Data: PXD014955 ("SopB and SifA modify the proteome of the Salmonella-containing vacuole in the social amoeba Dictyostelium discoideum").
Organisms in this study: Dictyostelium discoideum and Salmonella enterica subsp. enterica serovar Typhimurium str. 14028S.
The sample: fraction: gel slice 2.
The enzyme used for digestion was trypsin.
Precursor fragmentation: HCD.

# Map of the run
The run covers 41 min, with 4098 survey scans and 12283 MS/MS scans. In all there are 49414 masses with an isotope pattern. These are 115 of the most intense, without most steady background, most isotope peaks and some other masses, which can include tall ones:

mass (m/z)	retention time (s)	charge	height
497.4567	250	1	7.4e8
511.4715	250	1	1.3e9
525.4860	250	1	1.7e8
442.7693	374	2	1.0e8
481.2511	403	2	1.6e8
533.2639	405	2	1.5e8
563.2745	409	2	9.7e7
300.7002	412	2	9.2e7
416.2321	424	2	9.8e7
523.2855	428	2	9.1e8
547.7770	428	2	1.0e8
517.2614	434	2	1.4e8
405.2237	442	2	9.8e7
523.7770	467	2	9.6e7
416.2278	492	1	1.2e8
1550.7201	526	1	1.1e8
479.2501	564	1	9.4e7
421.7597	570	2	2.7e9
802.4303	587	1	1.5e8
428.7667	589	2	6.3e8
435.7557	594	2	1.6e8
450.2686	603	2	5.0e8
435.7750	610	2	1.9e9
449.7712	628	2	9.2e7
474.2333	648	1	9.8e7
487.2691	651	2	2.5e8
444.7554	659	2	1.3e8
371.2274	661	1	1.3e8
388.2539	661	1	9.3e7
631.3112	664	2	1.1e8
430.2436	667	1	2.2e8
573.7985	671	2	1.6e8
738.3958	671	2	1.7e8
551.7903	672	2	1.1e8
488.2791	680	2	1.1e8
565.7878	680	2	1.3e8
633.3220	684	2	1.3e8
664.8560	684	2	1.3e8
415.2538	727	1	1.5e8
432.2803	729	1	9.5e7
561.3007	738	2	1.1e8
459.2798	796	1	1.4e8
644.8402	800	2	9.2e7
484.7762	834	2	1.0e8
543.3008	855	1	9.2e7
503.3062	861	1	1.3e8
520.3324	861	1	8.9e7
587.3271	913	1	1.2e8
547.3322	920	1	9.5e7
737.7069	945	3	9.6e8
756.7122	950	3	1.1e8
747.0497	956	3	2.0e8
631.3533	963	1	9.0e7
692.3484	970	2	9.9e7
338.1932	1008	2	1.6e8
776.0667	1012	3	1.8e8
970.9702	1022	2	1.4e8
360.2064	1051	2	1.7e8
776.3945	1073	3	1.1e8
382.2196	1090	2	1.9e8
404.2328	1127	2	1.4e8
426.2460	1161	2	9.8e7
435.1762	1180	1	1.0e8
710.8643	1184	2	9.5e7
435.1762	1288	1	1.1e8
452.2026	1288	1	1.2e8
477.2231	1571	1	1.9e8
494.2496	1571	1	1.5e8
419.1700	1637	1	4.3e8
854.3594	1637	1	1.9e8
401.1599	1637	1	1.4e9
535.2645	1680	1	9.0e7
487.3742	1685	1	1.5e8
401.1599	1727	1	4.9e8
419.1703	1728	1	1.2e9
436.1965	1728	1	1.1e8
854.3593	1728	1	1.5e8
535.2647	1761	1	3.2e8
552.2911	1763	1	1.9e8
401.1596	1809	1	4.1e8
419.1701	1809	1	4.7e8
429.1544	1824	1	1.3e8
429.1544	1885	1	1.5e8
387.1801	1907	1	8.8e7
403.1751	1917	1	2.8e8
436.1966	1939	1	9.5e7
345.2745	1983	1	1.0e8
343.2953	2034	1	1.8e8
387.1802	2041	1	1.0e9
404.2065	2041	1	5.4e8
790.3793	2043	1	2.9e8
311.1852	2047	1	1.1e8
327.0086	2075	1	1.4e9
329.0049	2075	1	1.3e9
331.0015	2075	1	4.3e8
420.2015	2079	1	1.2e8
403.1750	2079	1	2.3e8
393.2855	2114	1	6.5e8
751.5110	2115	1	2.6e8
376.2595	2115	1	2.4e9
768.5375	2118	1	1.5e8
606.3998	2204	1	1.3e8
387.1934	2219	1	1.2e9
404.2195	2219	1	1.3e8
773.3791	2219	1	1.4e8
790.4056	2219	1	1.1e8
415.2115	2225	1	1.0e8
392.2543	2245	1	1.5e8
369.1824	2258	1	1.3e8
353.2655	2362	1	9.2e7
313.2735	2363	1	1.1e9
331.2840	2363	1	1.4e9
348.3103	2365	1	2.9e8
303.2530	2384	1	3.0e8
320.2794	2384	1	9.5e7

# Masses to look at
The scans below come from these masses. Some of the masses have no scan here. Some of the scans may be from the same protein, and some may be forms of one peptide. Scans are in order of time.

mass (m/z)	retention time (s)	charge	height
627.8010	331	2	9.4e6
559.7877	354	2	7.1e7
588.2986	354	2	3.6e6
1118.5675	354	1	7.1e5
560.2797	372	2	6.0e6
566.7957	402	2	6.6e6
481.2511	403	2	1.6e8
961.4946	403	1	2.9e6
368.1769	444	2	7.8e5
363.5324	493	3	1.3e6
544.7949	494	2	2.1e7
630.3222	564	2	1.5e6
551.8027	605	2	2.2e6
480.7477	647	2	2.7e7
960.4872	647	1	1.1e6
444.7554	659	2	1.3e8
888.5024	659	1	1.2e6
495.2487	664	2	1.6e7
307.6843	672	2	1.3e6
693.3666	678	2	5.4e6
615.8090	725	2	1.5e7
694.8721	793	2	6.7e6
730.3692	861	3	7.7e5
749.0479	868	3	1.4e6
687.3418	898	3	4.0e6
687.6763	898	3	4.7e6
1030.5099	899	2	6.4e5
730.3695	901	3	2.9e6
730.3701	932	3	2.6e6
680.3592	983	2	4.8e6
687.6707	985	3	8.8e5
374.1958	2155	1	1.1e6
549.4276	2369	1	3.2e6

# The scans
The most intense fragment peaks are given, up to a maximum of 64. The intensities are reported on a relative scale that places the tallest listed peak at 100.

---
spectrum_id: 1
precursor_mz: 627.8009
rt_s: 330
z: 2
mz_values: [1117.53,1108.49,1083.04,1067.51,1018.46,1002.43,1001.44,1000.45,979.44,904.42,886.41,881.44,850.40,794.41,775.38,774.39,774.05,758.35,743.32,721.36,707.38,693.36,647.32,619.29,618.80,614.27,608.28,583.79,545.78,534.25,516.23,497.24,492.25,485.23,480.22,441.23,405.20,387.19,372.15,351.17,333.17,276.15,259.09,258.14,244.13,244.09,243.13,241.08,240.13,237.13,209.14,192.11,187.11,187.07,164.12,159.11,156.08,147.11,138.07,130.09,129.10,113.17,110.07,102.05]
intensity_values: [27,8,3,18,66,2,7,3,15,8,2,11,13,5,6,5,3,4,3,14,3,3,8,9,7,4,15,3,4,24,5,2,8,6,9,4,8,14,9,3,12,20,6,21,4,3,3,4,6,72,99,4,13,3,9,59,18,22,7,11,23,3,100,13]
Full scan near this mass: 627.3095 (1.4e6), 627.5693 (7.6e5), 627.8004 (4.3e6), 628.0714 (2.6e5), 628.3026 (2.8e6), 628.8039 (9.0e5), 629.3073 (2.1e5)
Peaks accounted for: 102.05: imm E, 110.07: imm H, 129.10: y(1)-H2O, 130.09: y(1)-NH3, 147.11: y(1), 209.14: a(2), 237.13: b(2), 241.08: EE-H2O internal, 243.13: LE internal, 244.09: NE internal, 258.14: y(2)-H2O, 259.09: EE internal, 276.15: y(2), 333.17: b(3)-H2O, 351.17: b(3), 372.15: NEQ internal, 387.19: y(3)-H2O, 405.20: y(3), 480.22: b(4), 485.23: NEQL internal, 516.23: y(4)-H2O, 608.28: b(5), 618.80: p-H2O++, 619.29: p-NH3++, 647.32: y(5), 693.36: a(6), 721.36: b(6), 758.35: y(6)-NH3, 775.38: y(6), 850.40: b(7), 886.41: y(7)-H2O, 904.42: y(7), 979.44: b(8), 1000.45: y(8)-H2O, 1001.44: y(8)-NH3, 1018.46: y(8), 1108.49: b(9), 1117.53: y(9)
Top candidate: HVNEQLEEEK 99%
From: Myosin-2 heavy chain (mhcA, P08799)

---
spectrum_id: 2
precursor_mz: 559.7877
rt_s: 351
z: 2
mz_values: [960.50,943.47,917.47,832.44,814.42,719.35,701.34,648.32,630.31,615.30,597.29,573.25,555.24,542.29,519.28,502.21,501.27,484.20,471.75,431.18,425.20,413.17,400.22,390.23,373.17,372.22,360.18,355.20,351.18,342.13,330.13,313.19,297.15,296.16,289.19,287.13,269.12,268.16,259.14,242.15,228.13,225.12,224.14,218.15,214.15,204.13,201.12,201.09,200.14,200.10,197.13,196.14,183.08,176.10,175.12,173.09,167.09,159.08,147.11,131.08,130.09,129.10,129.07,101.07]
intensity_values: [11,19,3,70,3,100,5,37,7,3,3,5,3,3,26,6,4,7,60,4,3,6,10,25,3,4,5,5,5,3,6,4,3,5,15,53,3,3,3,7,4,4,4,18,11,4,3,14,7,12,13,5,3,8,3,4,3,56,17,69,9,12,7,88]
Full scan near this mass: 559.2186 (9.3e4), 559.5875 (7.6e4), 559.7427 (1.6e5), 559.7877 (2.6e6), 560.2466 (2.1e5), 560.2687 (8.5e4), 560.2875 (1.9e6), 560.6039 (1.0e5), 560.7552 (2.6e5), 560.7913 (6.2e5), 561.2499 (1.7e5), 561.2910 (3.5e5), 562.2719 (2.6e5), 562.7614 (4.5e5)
Peaks accounted for: 101.07: imm Q, 129.10: y(1)-H2O, 130.09: y(1)-NH3, 131.08: a(2), 147.11: y(1), 159.08: b(2), 173.09: TA internal, 183.08: AE-H2O internal, 200.10: AQ internal, 200.14: y(2)-H2O, 201.09: AE internal, 201.12: y(2)-NH3, 214.15: QL-CO internal, 218.15: y(2), 242.15: QL internal, 259.14: a(3), 269.12: b(3)-H2O, 287.13: b(3), 289.19: y(3), 313.19: AQL internal, 330.13: AEE internal, 351.18: y(7)-H2O++, 360.18: y(7)++, 372.22: y(4)-H2O, 373.17: ETAA internal, 390.23: y(4), 400.22: b(4), 431.18: AEET internal, 471.75: y(9)-H2O++, 501.27: y(5)-H2O, 519.28: y(5), 630.31: y(6)-H2O, 648.32: y(6), 701.34: y(7)-H2O, 719.35: y(7), 832.44: y(8), 943.47: y(9)-NH3, 960.50: y(9)
Top candidate: SAQLAEETAAK 99%
From: Myosin-2 heavy chain (mhcA, P08799)

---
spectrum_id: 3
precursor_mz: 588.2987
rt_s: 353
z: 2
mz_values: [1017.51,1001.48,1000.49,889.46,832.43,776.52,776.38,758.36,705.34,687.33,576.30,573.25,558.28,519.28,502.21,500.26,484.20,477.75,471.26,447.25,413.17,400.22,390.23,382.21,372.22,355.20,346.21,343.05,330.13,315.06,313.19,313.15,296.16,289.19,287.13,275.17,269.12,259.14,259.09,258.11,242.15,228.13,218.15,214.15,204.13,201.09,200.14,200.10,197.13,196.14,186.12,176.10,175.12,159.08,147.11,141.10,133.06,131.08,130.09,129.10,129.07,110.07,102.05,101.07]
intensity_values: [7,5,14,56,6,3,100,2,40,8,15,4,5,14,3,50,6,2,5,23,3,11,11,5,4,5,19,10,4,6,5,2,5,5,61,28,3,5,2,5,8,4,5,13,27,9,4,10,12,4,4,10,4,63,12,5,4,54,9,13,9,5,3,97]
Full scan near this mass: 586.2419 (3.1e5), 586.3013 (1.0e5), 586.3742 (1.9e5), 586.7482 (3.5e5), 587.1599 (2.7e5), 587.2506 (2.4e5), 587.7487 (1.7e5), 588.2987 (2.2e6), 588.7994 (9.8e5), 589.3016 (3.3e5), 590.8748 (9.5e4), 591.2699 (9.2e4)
Against scan 2, the neutral mass is about 57.02 Da heavier. The peaks in common include scan 2's b(2), b(3), b(4), y(1), y(2), y(3) and y(4). Moved by the same mass: scan 2's y(5) to 576.30, y(6) to 705.34, y(7) to 776.38, y(8) to 889.46.
Peaks accounted for: 101.07: imm Q, 102.05: imm E, 129.10: y(1)-H2O, 130.09: y(1)-NH3, 131.08: a(2), 147.11: y(1), 159.08: b(2), 200.10: AQ internal, 200.14: y(2)-H2O, 201.09: AE internal, 214.15: QL-CO internal, 218.15: y(2), 242.15: QL internal, 259.14: a(3), 269.12: b(3)-H2O, 287.13: b(3), 289.19: y(3), 313.19: AQL internal, 372.22: y(4)-H2O, 382.21: b(4)-H2O, 390.23: y(4), 400.22: b(4), 471.26: b(5), 500.26: y(9)-H2O++, 558.28: y(5)-H2O, 576.30: y(5), 687.33: y(6)-H2O, 705.34: y(6), 776.38: y(7), 889.46: y(8), 1000.49: y(9)-NH3
Top candidate: SAQLAEE(cam)TAAK 65%; or SAQLAE(cam)ETAAK 5%
From: Myosin-2 heavy chain (mhcA, P08799), if the peptide is right

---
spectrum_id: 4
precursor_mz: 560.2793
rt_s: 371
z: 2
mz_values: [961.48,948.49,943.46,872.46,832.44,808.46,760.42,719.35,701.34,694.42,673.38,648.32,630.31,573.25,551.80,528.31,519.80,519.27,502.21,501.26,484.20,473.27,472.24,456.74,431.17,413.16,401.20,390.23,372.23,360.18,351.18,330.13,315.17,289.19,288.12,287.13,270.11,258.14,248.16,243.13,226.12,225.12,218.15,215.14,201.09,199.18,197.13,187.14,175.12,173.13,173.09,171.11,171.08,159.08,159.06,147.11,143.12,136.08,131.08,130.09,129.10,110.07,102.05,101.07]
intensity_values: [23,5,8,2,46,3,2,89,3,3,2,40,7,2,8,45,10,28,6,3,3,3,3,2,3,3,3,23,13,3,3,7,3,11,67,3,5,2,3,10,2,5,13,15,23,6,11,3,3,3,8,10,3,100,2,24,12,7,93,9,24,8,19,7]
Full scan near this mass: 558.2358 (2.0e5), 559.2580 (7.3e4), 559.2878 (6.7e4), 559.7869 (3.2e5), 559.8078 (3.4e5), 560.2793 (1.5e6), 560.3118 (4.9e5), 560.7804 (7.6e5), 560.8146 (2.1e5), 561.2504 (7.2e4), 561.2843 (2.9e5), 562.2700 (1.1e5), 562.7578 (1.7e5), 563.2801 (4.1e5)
Relative to scan 2, the neutral mass is about 0.98 Da heavier. The peaks in common include scan 2's y(2), y(3), y(4), y(5), y(6), y(7), y(7)++ and y(8). Moved by the same mass: scan 2's b(3) to 288.12, b(4) to 401.20, y(9) to 961.48.
Peaks accounted for: 102.05: imm E, 129.10: y(1)-H2O, 130.09: y(1)-NH3, 131.08: a(2), 147.11: y(1), 159.08: b(2), 173.09: TA internal, 201.09: AQ(deam) internal, 215.14: Q(deam)L-CO internal, 218.15: y(2), 243.13: Q(deam)L internal, 270.11: b(3)-H2O, 288.12: b(3), 289.19: y(3), 330.13: AEE internal, 351.18: y(7)-H2O++, 360.18: y(7)++, 372.23: y(4)-H2O, 390.23: y(4), 401.20: b(4), 431.17: AEET internal, 472.24: b(5), 501.26: y(5)-H2O, 519.27: y(5), 630.31: y(6)-H2O, 648.32: y(6), 701.34: y(7)-H2O, 719.35: y(7), 832.44: y(8), 961.48: y(9)
Top candidate: SAQ(deam)LAEETAAK 99%
From: Myosin-2 heavy chain (mhcA, P08799)

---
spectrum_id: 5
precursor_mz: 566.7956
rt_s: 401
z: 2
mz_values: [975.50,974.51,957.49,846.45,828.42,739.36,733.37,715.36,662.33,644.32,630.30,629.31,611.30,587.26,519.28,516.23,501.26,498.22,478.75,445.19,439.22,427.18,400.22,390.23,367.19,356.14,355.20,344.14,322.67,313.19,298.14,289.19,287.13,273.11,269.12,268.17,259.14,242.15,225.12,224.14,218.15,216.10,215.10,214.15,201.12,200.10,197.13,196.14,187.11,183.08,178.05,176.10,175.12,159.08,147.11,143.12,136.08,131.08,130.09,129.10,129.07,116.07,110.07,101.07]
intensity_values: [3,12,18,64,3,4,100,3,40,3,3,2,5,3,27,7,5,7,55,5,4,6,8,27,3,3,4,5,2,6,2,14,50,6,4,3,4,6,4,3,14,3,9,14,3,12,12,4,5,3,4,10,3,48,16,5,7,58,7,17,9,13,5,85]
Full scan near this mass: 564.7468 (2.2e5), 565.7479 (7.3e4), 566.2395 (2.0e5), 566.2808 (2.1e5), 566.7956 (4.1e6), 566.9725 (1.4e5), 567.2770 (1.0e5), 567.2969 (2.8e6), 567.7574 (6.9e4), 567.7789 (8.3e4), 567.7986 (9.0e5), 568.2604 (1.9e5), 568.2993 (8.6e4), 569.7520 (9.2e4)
Against scan 2, the neutral mass is about 14.02 Da heavier. Recurring here: scan 2's b(2), b(3), b(4), y(1), y(2), y(3), y(4) and y(5). Shifted by that mass, divided by the ion's charge: scan 2's y(6) to 662.33, y(7) to 733.37, y(7)++ to 367.19, y(8) to 846.45, y(9) to 974.51.
Peaks accounted for: 101.07: imm Q, 129.10: y(1)-H2O, 130.09: y(1)-NH3, 131.08: a(2), 147.11: y(1), 159.08: b(2), 187.11: AE(me)-CO internal, 200.10: AQ internal, 201.12: y(2)-NH3, 214.15: QL-CO internal, 215.10: AE(me) internal, 218.15: y(2), 242.15: QL internal, 259.14: a(3), 269.12: b(3)-H2O, 273.11: E(me)E internal, 287.13: b(3), 289.19: y(3), 313.19: AQL internal, 322.67: y(6)-H2O++, 344.14: AE(me)E internal, 367.19: y(7)++, 390.23: y(4), 400.22: b(4), 445.19: AE(me)ET internal, 478.75: y(9)-H2O++, 501.26: y(5)-H2O, 519.28: y(5), 644.32: y(6)-H2O, 662.33: y(6), 715.36: y(7)-H2O, 733.37: y(7), 846.45: y(8), 957.49: y(9)-NH3, 974.51: y(9)
Top candidate: SAQLAE(me)ETAAK 90%
From: Myosin-2 heavy chain (mhcA, P08799)

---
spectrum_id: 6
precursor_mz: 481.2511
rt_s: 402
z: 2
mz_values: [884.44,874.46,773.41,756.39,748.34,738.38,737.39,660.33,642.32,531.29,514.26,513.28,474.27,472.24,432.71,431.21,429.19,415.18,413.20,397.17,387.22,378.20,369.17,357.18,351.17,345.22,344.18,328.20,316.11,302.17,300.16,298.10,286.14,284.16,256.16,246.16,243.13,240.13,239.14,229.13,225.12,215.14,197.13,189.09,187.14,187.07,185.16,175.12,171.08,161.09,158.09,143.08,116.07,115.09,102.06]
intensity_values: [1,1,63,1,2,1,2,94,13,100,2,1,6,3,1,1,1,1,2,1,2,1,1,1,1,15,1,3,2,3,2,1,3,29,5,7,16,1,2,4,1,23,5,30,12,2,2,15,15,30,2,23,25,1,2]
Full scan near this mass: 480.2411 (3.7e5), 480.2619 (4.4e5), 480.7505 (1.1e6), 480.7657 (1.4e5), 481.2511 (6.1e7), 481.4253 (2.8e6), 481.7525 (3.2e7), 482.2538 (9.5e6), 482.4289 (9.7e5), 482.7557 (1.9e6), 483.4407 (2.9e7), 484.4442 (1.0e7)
Peaks accounted for: 102.06: imm E, 158.09: y(1)-NH3, 161.09: a(2), 171.08: b(2)-H2O, 175.12: y(1), 187.07: EG internal, 187.14: TL-CO internal, 189.09: b(2), 197.13: TL-H2O internal, 215.14: TL internal, 225.12: LE-H2O internal, 229.13: y(2)-NH3, 243.13: LE internal, 246.16: y(2), 284.16: b(3)-H2O, 286.14: GEV internal, 298.10: EGE-H2O internal, 300.16: LEG internal, 302.17: b(3), 316.11: EGE internal, 328.20: y(3)-NH3, 344.18: TLE internal, 345.22: y(3), 357.18: GEVA internal, 378.20: y(7)-H2O++, 413.20: b(4)-H2O, 415.18: EGEV internal, 429.19: LEGE internal, 431.21: b(4), 472.24: p-H2O++, 474.27: y(4), 513.28: y(5)-H2O, 514.26: y(5)-NH3, 531.29: y(5), 642.32: y(6)-H2O, 660.33: y(6), 756.39: y(7)-NH3, 773.41: y(7), 874.46: y(8)
Top candidate: STLEGEVAR 99%
From: Myosin-2 heavy chain (mhcA, P08799)

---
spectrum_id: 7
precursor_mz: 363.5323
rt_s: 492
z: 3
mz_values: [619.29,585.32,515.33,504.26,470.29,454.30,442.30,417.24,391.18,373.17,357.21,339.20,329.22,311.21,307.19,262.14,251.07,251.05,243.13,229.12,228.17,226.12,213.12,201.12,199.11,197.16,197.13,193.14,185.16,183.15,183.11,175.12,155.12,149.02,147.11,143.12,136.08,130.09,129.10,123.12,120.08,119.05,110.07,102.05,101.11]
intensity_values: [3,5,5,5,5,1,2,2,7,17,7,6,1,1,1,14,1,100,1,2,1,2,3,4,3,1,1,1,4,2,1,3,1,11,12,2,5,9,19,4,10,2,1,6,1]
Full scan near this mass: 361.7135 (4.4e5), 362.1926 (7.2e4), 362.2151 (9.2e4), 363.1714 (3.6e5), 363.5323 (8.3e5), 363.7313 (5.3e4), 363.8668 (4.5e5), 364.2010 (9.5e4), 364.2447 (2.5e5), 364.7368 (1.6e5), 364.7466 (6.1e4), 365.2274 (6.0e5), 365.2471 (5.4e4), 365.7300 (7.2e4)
Peaks accounted for: 101.11: a(1), 102.05: imm E, 129.10: y(1)-H2O, 130.09: y(1)-NH3, 147.11: y(1), 228.17: b(2), 262.14: y(2), 329.22: a(3), 339.20: b(3)-H2O, 357.21: b(3), 373.17: y(3)-H2O, 391.18: y(3), 442.30: a(4), 470.29: b(4), 504.26: y(4), 585.32: b(5), 619.29: y(5)
Top candidate: KVELDLEDK 99%
From: Myosin-2 heavy chain (mhcA, P08799)

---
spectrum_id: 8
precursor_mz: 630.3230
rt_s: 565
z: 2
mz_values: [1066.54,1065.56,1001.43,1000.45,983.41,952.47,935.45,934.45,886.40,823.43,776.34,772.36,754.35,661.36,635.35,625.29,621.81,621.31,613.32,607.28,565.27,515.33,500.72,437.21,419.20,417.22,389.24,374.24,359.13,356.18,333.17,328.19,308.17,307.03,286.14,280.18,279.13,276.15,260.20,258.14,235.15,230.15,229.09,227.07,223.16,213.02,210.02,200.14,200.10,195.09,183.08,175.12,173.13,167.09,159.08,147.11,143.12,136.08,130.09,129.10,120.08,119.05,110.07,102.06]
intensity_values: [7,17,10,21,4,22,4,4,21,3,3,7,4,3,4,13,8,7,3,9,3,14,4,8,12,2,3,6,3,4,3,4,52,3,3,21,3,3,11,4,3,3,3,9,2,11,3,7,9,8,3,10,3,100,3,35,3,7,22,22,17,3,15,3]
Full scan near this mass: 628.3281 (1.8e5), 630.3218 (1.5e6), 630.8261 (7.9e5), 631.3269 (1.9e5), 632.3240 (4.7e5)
Peaks accounted for: 102.06: imm E, 110.07: imm H, 120.08: imm F, 129.10: y(1)-H2O, 130.09: y(1)-NH3, 147.11: y(1), 167.09: a(1), 229.09: NN internal, 260.20: y(2), 280.18: a(2), 308.17: b(2), 374.24: y(3), 419.20: b(3)-H2O, 437.21: b(3), 500.72: b(8)++, 607.28: b(5)-H2O, 621.31: p-H2O++, 621.81: p-NH3++, 625.29: b(5), 635.35: y(5), 754.35: b(6)-H2O, 772.36: b(6), 823.43: y(7), 886.40: b(7), 935.45: y(8)-NH3, 952.47: y(8), 983.41: b(8)-NH3, 1000.45: b(8), 1065.56: y(9)
Top candidate: H(cam)LETSFNNLK 75%; or (cam)-HLETSFNNLK 15%
From: Myosin-2 heavy chain (mhcA, P08799)

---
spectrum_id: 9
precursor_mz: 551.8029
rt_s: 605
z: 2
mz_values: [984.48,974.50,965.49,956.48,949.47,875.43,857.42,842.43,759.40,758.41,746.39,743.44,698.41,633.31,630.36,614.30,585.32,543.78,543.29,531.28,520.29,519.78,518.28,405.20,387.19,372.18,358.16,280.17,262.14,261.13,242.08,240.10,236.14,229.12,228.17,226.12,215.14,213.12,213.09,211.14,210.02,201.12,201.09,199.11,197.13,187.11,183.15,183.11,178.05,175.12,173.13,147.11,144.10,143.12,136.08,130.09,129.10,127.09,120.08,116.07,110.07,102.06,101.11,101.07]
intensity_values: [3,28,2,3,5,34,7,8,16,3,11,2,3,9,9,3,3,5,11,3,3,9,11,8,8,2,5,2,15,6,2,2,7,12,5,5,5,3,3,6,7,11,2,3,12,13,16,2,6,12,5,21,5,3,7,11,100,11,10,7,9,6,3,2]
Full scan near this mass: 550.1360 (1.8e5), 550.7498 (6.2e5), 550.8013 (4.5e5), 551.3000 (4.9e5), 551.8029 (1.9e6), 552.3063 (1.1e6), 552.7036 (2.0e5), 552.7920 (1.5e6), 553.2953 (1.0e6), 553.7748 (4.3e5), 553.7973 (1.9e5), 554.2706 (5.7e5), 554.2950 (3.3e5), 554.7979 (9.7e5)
Compared with scan 7, this peptide measures about 14.02 Da heavier. The peaks in common include that scan's b(2), b(5), y(1) and y(2). Shifted by that mass: that scan's y(3) to 405.20, y(4) to 518.28, y(5) to 633.31.
Peaks accounted for: 101.11: a(1), 102.06: imm E, 129.10: y(1)-H2O, 130.09: y(1)-NH3, 147.11: y(1), 211.14: b(2)-NH3, 228.17: b(2), 262.14: y(2), 358.16: ELD internal, 372.18: DLE(me) internal, 387.19: y(3)-H2O, 405.20: y(3), 518.28: y(4), 543.29: p-NH3++, 585.32: b(5), 633.31: y(5), 698.41: b(6), 746.39: y(6), 857.42: y(7)-H2O, 875.43: y(7), 956.48: b(8), 974.50: y(8)
Top candidate: KVELDLE(me)DK 90%
From: Myosin-2 heavy chain (mhcA, P08799)

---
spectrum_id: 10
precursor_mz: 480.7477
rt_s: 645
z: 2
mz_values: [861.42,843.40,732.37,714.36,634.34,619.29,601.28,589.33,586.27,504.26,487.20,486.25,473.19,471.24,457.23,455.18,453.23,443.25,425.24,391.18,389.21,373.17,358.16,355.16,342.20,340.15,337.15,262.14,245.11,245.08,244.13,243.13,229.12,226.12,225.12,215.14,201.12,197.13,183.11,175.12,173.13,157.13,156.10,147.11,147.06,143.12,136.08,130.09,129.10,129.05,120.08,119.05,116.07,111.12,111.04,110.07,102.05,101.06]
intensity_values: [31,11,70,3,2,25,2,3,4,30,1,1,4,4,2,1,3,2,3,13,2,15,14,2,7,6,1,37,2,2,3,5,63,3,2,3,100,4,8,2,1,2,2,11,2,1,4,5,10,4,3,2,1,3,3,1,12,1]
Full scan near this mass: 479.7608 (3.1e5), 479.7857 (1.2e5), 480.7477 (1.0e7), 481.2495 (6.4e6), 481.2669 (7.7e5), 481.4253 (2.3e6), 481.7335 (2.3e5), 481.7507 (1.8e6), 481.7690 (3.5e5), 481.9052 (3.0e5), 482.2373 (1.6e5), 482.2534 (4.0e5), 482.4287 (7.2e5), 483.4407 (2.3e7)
Relative to scan 7, this peptide measures about 128.09 Da lighter. Shared peaks include scan 7's y(1), y(2), y(3), y(4) and y(5). Shifted by that mass: scan 7's b(3) to 229.12 (b(2) here), b(4) to 342.20 (b(3) here), b(5) to 457.23 (b(4) here).
Peaks accounted for: 102.05: imm E, 129.10: y(1)-H2O, 130.09: y(1)-NH3, 147.11: y(1), 201.12: a(2), 215.14: EL-CO internal, 225.12: EL-H2O internal, 229.12: b(2), 243.13: EL internal, 244.13: y(2)-H2O, 245.08: ED internal, 245.11: y(2)-NH3, 262.14: y(2), 340.15: ELD-H2O internal, 342.20: b(3), 358.16: ELD internal, 373.17: y(3)-H2O, 391.18: y(3), 457.23: b(4), 471.24: ELDL internal, 473.19: DLED internal, 486.25: y(4)-H2O, 504.26: y(4), 601.28: y(5)-H2O, 619.29: y(5), 714.36: y(6)-H2O, 732.37: y(6), 843.40: y(7)-H2O, 861.42: y(7)
Top candidate: VELDLEDK 99%
From: Myosin-2 heavy chain (mhcA, P08799)

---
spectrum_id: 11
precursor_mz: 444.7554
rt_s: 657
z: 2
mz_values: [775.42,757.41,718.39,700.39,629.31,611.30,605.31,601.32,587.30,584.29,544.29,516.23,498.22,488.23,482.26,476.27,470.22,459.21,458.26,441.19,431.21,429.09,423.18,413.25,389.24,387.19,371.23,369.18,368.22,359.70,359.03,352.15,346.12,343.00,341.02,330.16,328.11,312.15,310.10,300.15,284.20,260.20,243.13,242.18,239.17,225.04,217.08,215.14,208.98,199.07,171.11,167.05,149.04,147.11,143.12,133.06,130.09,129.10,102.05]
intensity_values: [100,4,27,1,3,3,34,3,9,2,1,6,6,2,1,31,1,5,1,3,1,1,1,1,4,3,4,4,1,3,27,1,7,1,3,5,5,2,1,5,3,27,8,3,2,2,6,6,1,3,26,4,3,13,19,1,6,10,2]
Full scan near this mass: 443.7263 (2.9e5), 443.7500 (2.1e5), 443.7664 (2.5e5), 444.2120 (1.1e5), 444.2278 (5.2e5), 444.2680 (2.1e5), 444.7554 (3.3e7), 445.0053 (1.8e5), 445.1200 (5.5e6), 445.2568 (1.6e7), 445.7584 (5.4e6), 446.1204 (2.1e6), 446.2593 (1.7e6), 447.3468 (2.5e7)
Peaks accounted for: 102.05: imm E, 129.10: y(1)-H2O, 130.09: y(1)-NH3, 143.12: a(2), 147.11: y(1), 171.11: b(2), 199.07: ES-H2O internal, 215.14: LE-CO internal, 217.08: ES internal, 242.18: y(2)-H2O, 243.13: LE internal, 260.20: y(2), 284.20: b(3), 300.15: GLE internal, 312.15: LES-H2O internal, 328.11: ESE-H2O internal, 330.16: LES internal, 346.12: ESE internal, 359.70: y(6)++, 371.23: y(3)-H2O, 387.19: GLES internal, 389.24: y(3), 458.26: y(4)-H2O, 459.21: LESE internal, 476.27: y(4), 482.26: b(5)-H2O, 587.30: y(5)-H2O, 601.32: a(6), 605.31: y(5), 611.30: b(6)-H2O, 629.31: b(6), 700.39: y(6)-H2O, 718.39: y(6), 757.41: y(7)-H2O, 775.42: y(7)
Top candidate: LGLESELK 99%
From: Myosin-2 heavy chain (mhcA, P08799)

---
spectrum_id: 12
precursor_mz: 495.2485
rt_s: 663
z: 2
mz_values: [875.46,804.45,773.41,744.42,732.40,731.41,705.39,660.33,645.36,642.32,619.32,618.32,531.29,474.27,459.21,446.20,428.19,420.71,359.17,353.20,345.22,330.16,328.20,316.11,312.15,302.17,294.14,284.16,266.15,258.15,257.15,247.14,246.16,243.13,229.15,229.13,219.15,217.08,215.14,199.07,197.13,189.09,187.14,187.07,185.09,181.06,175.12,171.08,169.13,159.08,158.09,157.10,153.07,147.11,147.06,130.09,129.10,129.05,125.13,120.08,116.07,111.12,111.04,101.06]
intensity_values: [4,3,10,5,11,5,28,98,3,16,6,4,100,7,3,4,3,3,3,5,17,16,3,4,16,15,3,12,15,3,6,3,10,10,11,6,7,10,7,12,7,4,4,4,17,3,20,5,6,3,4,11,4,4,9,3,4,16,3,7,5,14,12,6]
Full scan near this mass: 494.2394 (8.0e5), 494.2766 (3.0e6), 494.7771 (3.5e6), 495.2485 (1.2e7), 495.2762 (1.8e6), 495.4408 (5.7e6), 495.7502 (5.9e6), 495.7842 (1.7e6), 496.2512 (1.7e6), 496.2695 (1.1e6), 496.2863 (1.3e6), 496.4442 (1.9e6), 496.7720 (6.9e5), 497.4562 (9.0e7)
Relative to scan 6, this peptide measures about 27.99 Da heavier. Shared peaks include scan 6's y(1), y(2), y(3), y(4), y(5), y(6) and y(7). Shifted by that mass: scan 6's b(2) to 217.08, b(3) to 330.16, b(4) to 459.21.
Peaks accounted for: 158.09: y(1)-NH3, 159.08: EG-CO internal, 175.12: y(1), 187.07: EG internal, 187.14: TL-CO internal, 189.09: a(2), 197.13: TL-H2O internal, 199.07: b(2)-H2O, 215.14: TL internal, 217.08: b(2), 229.13: y(2)-NH3, 243.13: LE internal, 246.16: y(2), 266.15: y(5)++, 302.17: a(3), 312.15: b(3)-H2O, 316.11: EGE internal, 328.20: y(3)-NH3, 330.16: b(3), 345.22: y(3), 459.21: b(4), 474.27: y(4), 531.29: y(5), 642.32: y(6)-H2O, 660.33: y(6), 773.41: y(7)
Top candidate: (fo)-STLEGEVAR 80%; or S(fo)TLEGEVAR 5%
From: Myosin-2 heavy chain (mhcA, P08799)

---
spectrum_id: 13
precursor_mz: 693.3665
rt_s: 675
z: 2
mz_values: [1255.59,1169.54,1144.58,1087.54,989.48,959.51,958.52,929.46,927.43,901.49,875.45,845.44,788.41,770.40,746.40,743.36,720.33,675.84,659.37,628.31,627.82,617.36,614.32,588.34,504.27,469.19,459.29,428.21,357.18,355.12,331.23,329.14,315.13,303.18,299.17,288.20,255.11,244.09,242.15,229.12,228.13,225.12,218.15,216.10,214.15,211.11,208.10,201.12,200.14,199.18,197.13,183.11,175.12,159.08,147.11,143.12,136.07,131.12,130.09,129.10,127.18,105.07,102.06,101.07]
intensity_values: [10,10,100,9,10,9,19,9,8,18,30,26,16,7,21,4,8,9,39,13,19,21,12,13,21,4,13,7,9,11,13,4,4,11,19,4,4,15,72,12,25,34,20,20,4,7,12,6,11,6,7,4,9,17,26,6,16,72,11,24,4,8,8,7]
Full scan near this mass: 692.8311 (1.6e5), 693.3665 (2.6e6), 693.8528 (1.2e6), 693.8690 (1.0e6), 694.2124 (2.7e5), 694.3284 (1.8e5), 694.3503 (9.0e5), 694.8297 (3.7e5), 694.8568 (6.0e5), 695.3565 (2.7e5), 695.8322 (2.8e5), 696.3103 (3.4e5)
Peaks accounted for: 101.07: imm Q, 102.06: imm E, 129.10: y(1)-H2O, 130.09: y(1)-NH3, 147.11: y(1), 200.14: y(2)-H2O, 201.12: y(2)-NH3, 214.15: a(2), 218.15: y(2), 225.12: b(2)-NH3, 242.15: b(2), 299.17: b(3), 315.13: QGE internal, 329.14: AEQ internal, 331.23: y(3), 428.21: b(4), 459.29: y(4), 588.34: y(5), 627.82: y(11)-H2O++, 628.31: y(11)-NH3++, 659.37: y(6), 845.44: y(7), 958.52: y(8), 1144.58: y(10)
Top candidate: LQGELE(cam)AEQLAK 35%; or LQGE(cam)LEAEQLAK 30%
From: Myosin-2 heavy chain (mhcA, P08799), if the peptide is right

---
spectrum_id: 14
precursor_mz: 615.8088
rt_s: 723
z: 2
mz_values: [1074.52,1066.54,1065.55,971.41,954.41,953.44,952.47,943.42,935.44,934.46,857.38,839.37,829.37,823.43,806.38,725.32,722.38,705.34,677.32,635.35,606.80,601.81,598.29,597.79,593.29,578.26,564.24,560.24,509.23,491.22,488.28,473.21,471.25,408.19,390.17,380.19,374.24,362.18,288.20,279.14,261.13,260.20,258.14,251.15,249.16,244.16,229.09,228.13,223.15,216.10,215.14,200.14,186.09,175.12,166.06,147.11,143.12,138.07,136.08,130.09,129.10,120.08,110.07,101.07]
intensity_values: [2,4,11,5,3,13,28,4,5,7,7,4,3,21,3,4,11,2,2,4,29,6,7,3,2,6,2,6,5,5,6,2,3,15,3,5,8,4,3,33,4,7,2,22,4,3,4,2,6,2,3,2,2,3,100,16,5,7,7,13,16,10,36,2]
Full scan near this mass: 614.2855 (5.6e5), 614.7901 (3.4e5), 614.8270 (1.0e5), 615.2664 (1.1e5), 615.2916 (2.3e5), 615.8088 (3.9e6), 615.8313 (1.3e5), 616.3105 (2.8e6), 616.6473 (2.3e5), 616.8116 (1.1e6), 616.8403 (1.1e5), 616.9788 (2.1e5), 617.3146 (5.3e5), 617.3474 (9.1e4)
Peaks accounted for: 110.07: imm H, 120.08: imm F, 129.10: y(1)-H2O, 130.09: y(1)-NH3, 138.07: a(1), 147.11: y(1), 166.06: b(1), 200.14: NL-CO internal, 228.13: NL internal, 229.09: NN internal, 251.15: a(2), 260.20: y(2), 261.13: b(2)-H2O, 279.14: b(2), 374.24: y(3), 380.19: a(3), 390.17: b(3)-H2O, 408.19: b(3), 471.25: y(4)-NH3, 488.28: y(4), 491.22: b(4)-H2O, 509.23: b(4), 578.26: b(5)-H2O, 606.80: p-H2O++, 635.35: y(5), 722.38: y(6), 725.32: b(6)-H2O, 823.43: y(7), 839.37: b(7)-H2O, 857.38: b(7), 934.46: y(8)-H2O, 935.44: y(8)-NH3, 943.42: a(8), 952.47: y(8), 971.41: b(8), 1065.55: y(9)
Top candidate: (fo)-HLETSFNNLK 90%
From: Myosin-2 heavy chain (mhcA, P08799)

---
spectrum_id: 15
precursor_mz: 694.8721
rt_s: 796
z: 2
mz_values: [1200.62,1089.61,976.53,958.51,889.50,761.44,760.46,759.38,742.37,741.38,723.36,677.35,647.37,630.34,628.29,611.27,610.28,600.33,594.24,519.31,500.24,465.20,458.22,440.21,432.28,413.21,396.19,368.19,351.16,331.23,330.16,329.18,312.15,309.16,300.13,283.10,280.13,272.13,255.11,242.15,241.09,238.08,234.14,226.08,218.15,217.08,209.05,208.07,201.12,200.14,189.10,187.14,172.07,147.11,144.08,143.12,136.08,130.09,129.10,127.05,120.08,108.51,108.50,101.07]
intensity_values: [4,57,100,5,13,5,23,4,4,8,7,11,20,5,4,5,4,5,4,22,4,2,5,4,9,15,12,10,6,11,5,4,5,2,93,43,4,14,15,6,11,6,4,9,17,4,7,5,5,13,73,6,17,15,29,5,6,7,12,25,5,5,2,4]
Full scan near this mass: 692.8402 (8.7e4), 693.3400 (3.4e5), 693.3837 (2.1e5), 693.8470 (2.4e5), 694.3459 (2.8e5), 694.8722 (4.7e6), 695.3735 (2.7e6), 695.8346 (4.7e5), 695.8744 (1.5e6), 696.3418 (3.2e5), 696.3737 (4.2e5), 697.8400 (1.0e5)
Peaks accounted for: 101.07: imm Q, 129.10: y(1)-H2O, 130.09: y(1)-NH3, 144.08: a(1), 147.11: y(1), 172.07: b(1), 200.14: y(2)-H2O, 201.12: y(2)-NH3, 217.08: SE internal, 218.15: y(2), 242.15: QI internal, 272.13: a(2), 283.10: b(2)-NH3, 300.13: b(2), 312.15: ISE-H2O internal, 329.18: QIS internal, 330.16: ISE internal, 331.23: y(3), 396.19: b(3)-NH3, 413.21: b(3), 432.28: y(4), 458.22: QISE internal, 500.24: b(4), 519.31: y(5), 600.33: y(11)-H2O++, 611.27: b(5)-H2O, 630.34: y(6)-NH3, 647.37: y(6), 742.37: b(6), 760.46: y(7), 889.50: y(8), 976.53: y(9), 1089.61: y(10)
Top candidate: (cam)-NQISELQSTIAK 90%
From: Myosin-2 heavy chain (mhcA, P08799)

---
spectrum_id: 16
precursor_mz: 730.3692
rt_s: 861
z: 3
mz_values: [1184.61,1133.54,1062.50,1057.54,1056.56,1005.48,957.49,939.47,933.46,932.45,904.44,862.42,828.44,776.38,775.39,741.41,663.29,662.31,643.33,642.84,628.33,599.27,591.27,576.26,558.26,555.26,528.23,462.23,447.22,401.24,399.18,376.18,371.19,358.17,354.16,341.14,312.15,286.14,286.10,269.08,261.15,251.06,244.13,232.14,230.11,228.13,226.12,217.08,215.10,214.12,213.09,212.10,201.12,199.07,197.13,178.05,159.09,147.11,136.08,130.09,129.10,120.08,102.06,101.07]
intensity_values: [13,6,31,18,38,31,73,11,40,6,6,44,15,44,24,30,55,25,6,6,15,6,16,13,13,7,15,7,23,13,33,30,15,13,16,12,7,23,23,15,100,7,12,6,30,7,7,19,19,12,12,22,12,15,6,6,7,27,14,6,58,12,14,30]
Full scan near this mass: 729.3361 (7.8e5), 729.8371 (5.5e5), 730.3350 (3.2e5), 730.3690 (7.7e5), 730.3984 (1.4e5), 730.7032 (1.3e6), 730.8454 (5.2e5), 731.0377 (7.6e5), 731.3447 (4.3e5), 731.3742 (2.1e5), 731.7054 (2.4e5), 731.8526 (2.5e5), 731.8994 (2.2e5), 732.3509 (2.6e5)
Peaks accounted for: 101.07: imm Q, 102.06: imm E, 129.10: y(1)-H2O, 130.09: y(1)-NH3, 147.11: y(1), 199.07: SE-H2O internal, 201.12: LS internal, 212.10: QT-H2O internal, 217.08: SE internal, 228.13: VQ internal, 230.11: QT internal, 244.13: y(2)-NH3, 261.15: y(2), 358.17: y(3)-H2O, 371.19: LEQ internal, 376.18: y(3), 447.22: y(4), 576.26: y(5), 628.33: b(5), 643.33: b(11)++, 663.29: y(6), 741.41: b(6), 776.38: y(7), 828.44: b(7), 904.44: y(8), 939.47: b(8)-H2O, 957.49: b(8), 1005.48: y(9), 1056.56: b(9), 1133.54: y(10), 1184.61: b(10)
Top candidate: KLEQELSEVQTQLSEAN(deam)NK 98%
From: Myosin-2 heavy chain (mhcA, P08799)

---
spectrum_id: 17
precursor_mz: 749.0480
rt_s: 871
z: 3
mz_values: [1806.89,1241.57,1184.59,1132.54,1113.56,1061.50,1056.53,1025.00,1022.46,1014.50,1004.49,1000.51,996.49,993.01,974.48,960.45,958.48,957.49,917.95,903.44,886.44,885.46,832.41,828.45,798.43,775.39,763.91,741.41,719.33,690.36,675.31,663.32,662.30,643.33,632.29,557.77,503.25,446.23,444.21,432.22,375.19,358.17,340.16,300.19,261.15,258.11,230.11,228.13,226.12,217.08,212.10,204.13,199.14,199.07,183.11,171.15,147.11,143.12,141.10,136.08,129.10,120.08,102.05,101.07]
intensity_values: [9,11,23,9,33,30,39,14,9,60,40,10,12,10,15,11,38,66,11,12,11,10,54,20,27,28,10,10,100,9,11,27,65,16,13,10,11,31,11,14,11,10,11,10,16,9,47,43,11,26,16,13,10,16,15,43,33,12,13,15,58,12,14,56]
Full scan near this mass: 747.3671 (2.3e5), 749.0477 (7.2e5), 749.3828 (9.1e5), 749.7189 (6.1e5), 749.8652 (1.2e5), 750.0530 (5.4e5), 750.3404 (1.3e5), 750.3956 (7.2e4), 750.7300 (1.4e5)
Peaks accounted for: 101.07: imm Q, 102.05: imm E, 129.10: y(1)-H2O, 147.11: y(1), 261.15: y(2), 358.17: y(3)-NH3, 375.19: y(3), 444.21: SEVQ internal, 446.23: y(4), 557.77: y(10)-H2O++, 662.30: y(6), 663.32: b(11)-NH3++, 775.39: y(7), 798.43: b(6), 885.46: b(7), 903.44: y(8), 996.49: b(8)-H2O, 1004.49: y(9), 1014.50: b(8), 1113.56: b(9), 1132.54: y(10)
Top candidate: KLEQE(cam)LSEVQTQLSEANNK 30%; or KLE(cam)QELSEVQTQLSEANNK 30%
From: Myosin-2 heavy chain (mhcA, P08799), if the peptide is right

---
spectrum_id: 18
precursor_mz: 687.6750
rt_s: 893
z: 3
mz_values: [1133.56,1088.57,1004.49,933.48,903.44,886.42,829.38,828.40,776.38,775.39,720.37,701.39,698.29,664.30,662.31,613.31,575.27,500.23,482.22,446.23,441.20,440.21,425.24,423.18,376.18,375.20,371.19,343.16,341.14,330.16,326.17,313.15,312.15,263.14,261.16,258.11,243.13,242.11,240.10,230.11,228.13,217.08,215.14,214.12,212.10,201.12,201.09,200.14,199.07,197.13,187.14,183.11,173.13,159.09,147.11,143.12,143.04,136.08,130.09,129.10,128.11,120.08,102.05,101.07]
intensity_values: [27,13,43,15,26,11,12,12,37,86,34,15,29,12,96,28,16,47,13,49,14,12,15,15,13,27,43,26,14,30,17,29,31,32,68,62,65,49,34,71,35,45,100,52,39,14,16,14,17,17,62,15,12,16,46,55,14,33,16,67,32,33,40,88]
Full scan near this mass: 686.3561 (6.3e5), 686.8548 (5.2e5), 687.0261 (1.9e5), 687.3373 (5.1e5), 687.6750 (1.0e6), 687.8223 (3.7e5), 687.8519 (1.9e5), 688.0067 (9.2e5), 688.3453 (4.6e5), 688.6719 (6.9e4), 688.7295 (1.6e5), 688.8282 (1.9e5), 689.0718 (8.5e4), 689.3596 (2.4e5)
Peaks accounted for: 101.07: imm Q, 102.05: imm E, 129.10: y(1)-H2O, 130.09: y(1)-NH3, 147.11: y(1), 215.14: a(2), 243.13: b(2), 261.16: y(2), 312.15: ELS-H2O internal, 330.16: ELS internal, 371.19: b(3), 375.20: y(3), 446.23: y(4), 482.22: b(4)-H2O, 500.23: b(4), 575.27: y(5), 613.31: b(5), 662.31: y(6), 775.39: y(7), 829.38: b(7), 886.42: y(8)-NH3, 903.44: y(8), 1004.49: y(9)
Top candidate: LEQELSEVQTQLSEANNK at M+1 98%
From: Myosin-2 heavy chain (mhcA, P08799)

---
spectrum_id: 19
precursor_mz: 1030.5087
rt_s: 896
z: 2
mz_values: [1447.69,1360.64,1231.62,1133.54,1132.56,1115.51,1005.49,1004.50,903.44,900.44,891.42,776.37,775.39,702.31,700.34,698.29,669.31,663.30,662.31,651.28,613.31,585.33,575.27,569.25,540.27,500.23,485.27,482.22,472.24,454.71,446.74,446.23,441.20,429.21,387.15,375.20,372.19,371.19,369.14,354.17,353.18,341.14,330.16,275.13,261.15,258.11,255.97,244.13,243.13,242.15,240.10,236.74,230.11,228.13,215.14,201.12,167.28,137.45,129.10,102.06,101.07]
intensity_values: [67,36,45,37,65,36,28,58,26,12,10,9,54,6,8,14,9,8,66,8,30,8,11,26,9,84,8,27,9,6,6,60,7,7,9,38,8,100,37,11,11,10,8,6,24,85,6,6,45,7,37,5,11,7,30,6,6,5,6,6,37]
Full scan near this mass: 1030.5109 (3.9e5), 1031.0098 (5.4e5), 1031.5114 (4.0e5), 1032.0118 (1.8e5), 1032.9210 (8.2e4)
Peaks accounted for: 101.07: imm Q, 102.06: imm E, 129.10: y(1)-H2O, 201.12: LS internal, 215.14: a(2), 228.13: VQ internal, 230.11: QT internal, 240.10: EQ-H2O internal, 242.15: QL internal, 243.13: b(2), 244.13: y(2)-NH3, 258.11: EQ internal, 261.15: y(2), 330.16: ELS internal, 353.18: b(3)-H2O, 354.17: b(3)-NH3, 369.14: EQE-H2O internal, 371.19: b(3), 375.20: y(3), 387.15: EQE internal, 429.21: y(4)-NH3, 446.23: y(4), 472.24: a(4), 482.22: b(4)-H2O, 500.23: b(4), 575.27: y(5), 585.33: a(5), 613.31: b(5), 662.31: y(6), 700.34: b(6), 775.39: y(7), 900.44: y(16)-H2O++, 903.44: y(8), 1004.50: y(9), 1132.56: y(10), 1231.62: y(11), 1447.69: y(13)
Top candidate: LEQELSEVQTQLSEANNK 99%
From: Myosin-2 heavy chain (mhcA, P08799)

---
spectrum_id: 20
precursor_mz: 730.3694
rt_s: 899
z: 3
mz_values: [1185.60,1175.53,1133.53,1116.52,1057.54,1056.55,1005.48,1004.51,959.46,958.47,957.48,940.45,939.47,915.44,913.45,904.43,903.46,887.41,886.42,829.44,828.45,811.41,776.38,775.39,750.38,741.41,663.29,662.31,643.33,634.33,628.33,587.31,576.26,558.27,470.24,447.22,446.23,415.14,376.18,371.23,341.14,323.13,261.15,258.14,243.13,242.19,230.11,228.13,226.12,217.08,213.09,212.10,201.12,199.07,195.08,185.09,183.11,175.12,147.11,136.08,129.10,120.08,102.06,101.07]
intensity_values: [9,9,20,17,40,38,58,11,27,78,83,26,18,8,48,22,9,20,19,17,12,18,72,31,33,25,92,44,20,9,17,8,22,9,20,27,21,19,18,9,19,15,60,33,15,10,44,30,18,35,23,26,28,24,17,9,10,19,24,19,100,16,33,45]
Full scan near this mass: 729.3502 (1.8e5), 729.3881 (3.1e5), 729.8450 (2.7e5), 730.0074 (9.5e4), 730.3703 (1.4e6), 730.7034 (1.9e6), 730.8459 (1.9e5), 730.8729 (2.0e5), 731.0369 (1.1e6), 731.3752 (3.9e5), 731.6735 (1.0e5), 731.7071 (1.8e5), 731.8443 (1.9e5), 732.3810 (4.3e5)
Same precursor as scan 16. Shared peaks include scan 16's y(3), y(4), y(5), y(6), y(7), y(8), y(9) and y(10).
Peaks accounted for: 101.07: imm Q, 102.06: imm E, 129.10: y(1)-H2O, 147.11: y(1), 183.11: LS-H2O internal, 199.07: SE-H2O internal, 201.12: LS internal, 212.10: QT-H2O internal, 217.08: SE internal, 228.13: VQ internal, 230.11: QT internal, 242.19: b(2), 243.13: LE internal, 261.15: y(2), 371.23: b(3), 376.18: y(3), 447.22: y(4), 470.24: b(8)-H2O++, 558.27: y(10)-H2O++, 576.26: y(5), 628.33: b(5), 634.33: b(11)-H2O++, 643.33: b(11)++, 663.29: y(6), 741.41: b(6), 776.38: y(7), 811.41: b(7)-NH3, 828.45: b(7), 886.42: y(8)-H2O, 887.41: y(8)-NH3, 904.43: y(8), 939.47: b(8)-H2O, 940.45: b(8)-NH3, 957.48: b(8), 1005.48: y(9), 1056.55: b(9), 1116.52: y(10)-NH3, 1133.53: y(10)
Top candidate: KLEQELSEVQTQLSEAN(deam)NK 95%
From: Myosin-2 heavy chain (mhcA, P08799)

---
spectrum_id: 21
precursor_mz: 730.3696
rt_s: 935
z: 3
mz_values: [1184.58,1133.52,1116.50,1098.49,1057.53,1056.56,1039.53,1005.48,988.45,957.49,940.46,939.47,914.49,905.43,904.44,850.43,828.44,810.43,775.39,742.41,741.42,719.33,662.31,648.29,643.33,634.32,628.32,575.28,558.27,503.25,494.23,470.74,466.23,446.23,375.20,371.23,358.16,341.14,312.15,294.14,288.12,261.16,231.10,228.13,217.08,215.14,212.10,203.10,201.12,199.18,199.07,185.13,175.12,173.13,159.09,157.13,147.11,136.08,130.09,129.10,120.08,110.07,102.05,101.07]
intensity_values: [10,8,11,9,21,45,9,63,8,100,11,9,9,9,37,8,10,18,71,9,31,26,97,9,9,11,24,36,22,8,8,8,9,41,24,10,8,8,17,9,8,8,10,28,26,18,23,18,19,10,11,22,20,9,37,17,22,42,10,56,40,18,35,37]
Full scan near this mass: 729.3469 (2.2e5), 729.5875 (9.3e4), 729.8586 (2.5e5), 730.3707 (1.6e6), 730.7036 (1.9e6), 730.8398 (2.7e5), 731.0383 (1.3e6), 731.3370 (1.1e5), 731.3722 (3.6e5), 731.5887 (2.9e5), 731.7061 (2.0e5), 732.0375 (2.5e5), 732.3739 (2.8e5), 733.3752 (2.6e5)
The same precursor as scan 20. A modification may sit on another residue here, which would move the fragments between the two sites. Shared peaks include scan 20's b(8), b(9), b(11)++, y(1), y(2), y(8), y(9) and y(10).
Peaks accounted for: 101.07: imm Q, 102.05: imm E, 129.10: y(1)-H2O, 130.09: y(1)-NH3, 147.11: y(1), 173.13: LS-CO internal, 199.07: SE-H2O internal, 201.12: LS internal, 203.10: TQ(deam)-CO internal, 217.08: SE internal, 228.13: VQ internal, 231.10: TQ(deam) internal, 261.16: y(2), 288.12: SEA internal, 371.23: b(3), 375.20: y(3), 446.23: y(4), 470.74: b(8)-NH3++, 503.25: y(9)++, 558.27: y(10)-H2O++, 575.28: y(5), 628.32: b(5), 634.32: b(11)-H2O++, 643.33: b(11)++, 662.31: y(6), 741.42: b(6), 775.39: y(7), 810.43: b(7)-H2O, 828.44: b(7), 904.44: y(8), 939.47: b(8)-H2O, 940.46: b(8)-NH3, 957.49: b(8), 988.45: y(9)-NH3, 1005.48: y(9), 1039.53: b(9)-NH3, 1056.56: b(9), 1116.50: y(10)-NH3, 1133.52: y(10)
Top candidate: KLEQELSEVQTQ(deam)LSEANNK 99%
From: Myosin-2 heavy chain (mhcA, P08799)

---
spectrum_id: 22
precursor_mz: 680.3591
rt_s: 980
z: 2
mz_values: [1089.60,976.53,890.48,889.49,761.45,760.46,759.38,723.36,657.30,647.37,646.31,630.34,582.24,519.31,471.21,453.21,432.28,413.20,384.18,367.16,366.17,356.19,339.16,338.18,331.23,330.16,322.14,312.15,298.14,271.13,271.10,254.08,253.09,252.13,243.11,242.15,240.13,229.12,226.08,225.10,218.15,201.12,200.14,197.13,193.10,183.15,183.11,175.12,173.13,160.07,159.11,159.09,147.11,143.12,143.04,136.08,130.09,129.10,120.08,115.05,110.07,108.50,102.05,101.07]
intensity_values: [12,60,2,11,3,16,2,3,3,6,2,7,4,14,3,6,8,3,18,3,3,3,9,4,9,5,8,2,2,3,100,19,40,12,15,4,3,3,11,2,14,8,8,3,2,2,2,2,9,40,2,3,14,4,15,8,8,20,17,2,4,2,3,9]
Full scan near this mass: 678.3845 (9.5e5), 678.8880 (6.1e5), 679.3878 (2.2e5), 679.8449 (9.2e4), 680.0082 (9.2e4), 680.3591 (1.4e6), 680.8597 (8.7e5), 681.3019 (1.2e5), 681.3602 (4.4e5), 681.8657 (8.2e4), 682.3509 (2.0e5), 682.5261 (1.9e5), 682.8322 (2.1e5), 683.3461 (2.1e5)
Against scan 15, this peptide measures about 29.03 Da lighter. Shared peaks include that scan's y(3), y(4), y(5), y(6), y(7), y(8), y(9) and y(10). Shifted by that mass: that scan's b(1) to 143.04, b(2) to 271.10, b(3) to 384.18, b(4) to 471.21.
Peaks accounted for: 101.07: imm Q, 102.05: imm E, 115.05: a(1), 129.10: y(1)-H2O, 130.09: y(1)-NH3, 143.04: b(1), 147.11: y(1), 200.14: y(2)-H2O, 201.12: y(2)-NH3, 218.15: y(2), 242.15: QI internal, 243.11: a(2), 253.09: b(2)-H2O, 254.08: b(2)-NH3, 271.10: b(2), 330.16: ISE internal, 331.23: y(3), 356.19: a(3), 366.17: b(3)-H2O, 367.16: b(3)-NH3, 384.18: b(3), 432.28: y(4), 453.21: b(4)-H2O, 471.21: b(4), 519.31: y(5), 582.24: b(5)-H2O, 630.34: y(6)-NH3, 647.37: y(6), 760.46: y(7), 889.49: y(8), 976.53: y(9), 1089.60: y(10)
Top candidate: (fo)-NQISELQSTIAK 80%
From: Myosin-2 heavy chain (mhcA, P08799), if the peptide is right

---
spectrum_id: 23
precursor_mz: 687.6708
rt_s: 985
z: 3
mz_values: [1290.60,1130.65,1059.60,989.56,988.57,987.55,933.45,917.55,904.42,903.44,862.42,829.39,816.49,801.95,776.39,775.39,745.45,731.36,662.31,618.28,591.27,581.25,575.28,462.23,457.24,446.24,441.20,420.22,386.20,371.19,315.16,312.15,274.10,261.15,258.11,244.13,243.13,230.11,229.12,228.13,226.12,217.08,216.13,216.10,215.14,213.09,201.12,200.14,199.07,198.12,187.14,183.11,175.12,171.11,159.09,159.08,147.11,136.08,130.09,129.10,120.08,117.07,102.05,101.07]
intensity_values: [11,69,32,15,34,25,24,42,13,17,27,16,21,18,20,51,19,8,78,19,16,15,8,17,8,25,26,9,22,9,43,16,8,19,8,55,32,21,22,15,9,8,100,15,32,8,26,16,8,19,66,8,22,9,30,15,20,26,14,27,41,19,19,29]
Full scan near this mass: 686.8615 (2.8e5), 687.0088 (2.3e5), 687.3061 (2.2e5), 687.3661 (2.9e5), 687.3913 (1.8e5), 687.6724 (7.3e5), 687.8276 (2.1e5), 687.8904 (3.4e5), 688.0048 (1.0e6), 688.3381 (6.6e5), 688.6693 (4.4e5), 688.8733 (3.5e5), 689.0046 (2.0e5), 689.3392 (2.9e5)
Relative to scan 19, the neutral mass is about 0.99 Da heavier. The peaks in common include that scan's b(2), b(3), y(2), y(4), y(5), y(6), y(7) and y(8).
Peaks accounted for: 101.07: imm Q, 102.05: imm E, 129.10: y(1)-H2O, 130.09: y(1)-NH3, 147.11: y(1), 215.14: a(2), 243.13: b(2), 244.13: y(2)-NH3, 261.15: y(2), 371.19: b(3), 446.24: y(4), 575.28: y(5), 662.31: y(6), 775.39: y(7), 829.39: b(7), 903.44: y(8)
Top candidate: LEQELSEVQ(deam)TQLSEANNK 50%; or LEQELSEVQTQ(deam)LSEANNK 35%
From: Myosin-2 heavy chain (mhcA, P08799)

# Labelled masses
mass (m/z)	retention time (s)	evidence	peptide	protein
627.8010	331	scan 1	HVNEQLEEEK	mhcA
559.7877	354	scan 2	SAQLAEETAAK	mhcA
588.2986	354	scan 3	SAQLAEE(cam)TAAK (uncertain)	mhcA, if the peptide is right
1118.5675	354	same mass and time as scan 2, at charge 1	SAQLAEETAAK	mhcA
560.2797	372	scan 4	SAQ(deam)LAEETAAK	mhcA
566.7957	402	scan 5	SAQLAE(me)ETAAK	mhcA
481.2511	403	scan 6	STLEGEVAR	mhcA
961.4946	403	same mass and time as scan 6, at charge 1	STLEGEVAR	mhcA
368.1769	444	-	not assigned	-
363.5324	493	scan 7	KVELDLEDK	mhcA
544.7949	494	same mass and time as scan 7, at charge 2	KVELDLEDK	mhcA
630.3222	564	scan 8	H(cam)LETSFNNLK (site uncertain)	mhcA
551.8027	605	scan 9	KVELDLE(me)DK	mhcA
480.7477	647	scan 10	VELDLEDK	mhcA
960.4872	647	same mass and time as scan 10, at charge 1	VELDLEDK	mhcA
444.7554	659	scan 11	LGLESELK	mhcA
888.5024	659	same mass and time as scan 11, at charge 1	LGLESELK	mhcA
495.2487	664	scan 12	(fo)-STLEGEVAR (site uncertain)	mhcA
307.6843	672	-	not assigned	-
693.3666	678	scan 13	LQGELE(cam)AEQLAK (only a guess)	mhcA, if the peptide is right
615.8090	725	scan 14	(fo)-HLETSFNNLK	mhcA
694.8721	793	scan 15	(cam)-NQISELQSTIAK	mhcA
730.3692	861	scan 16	KLEQELSEVQTQLSEAN(deam)NK	mhcA
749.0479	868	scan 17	KLEQE(cam)LSEVQTQLSEANNK (only a guess)	mhcA, if the peptide is right
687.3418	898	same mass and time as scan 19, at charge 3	LEQELSEVQTQLSEANNK	mhcA
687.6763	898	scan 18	LEQELSEVQTQLSEANNK at M+1	mhcA
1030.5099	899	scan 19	LEQELSEVQTQLSEANNK	mhcA
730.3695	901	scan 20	KLEQELSEVQTQLSEAN(deam)NK	mhcA
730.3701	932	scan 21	KLEQELSEVQTQ(deam)LSEANNK	mhcA
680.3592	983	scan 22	(fo)-NQISELQSTIAK (uncertain)	mhcA, if the peptide is right
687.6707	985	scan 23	LEQELSEVQ(deam)TQLSEANNK (uncertain)	mhcA
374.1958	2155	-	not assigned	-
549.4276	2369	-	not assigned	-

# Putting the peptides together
- Scans 1, 2, 4, 5, 6, 7, 8, 9, 10, 11, 12, 14, 15, 16, 18, 19, 20, 21 and 23: 10 peptides of Myosin-2 heavy chain (mhcA, P08799). These scans cover residues 1157-1168, 1174-1182, 1203-1222, 1231-1249, 1259-1268 and 1286-1303 of its 2116 residues. Scans 3, 13, 17 and 22 may belong here too.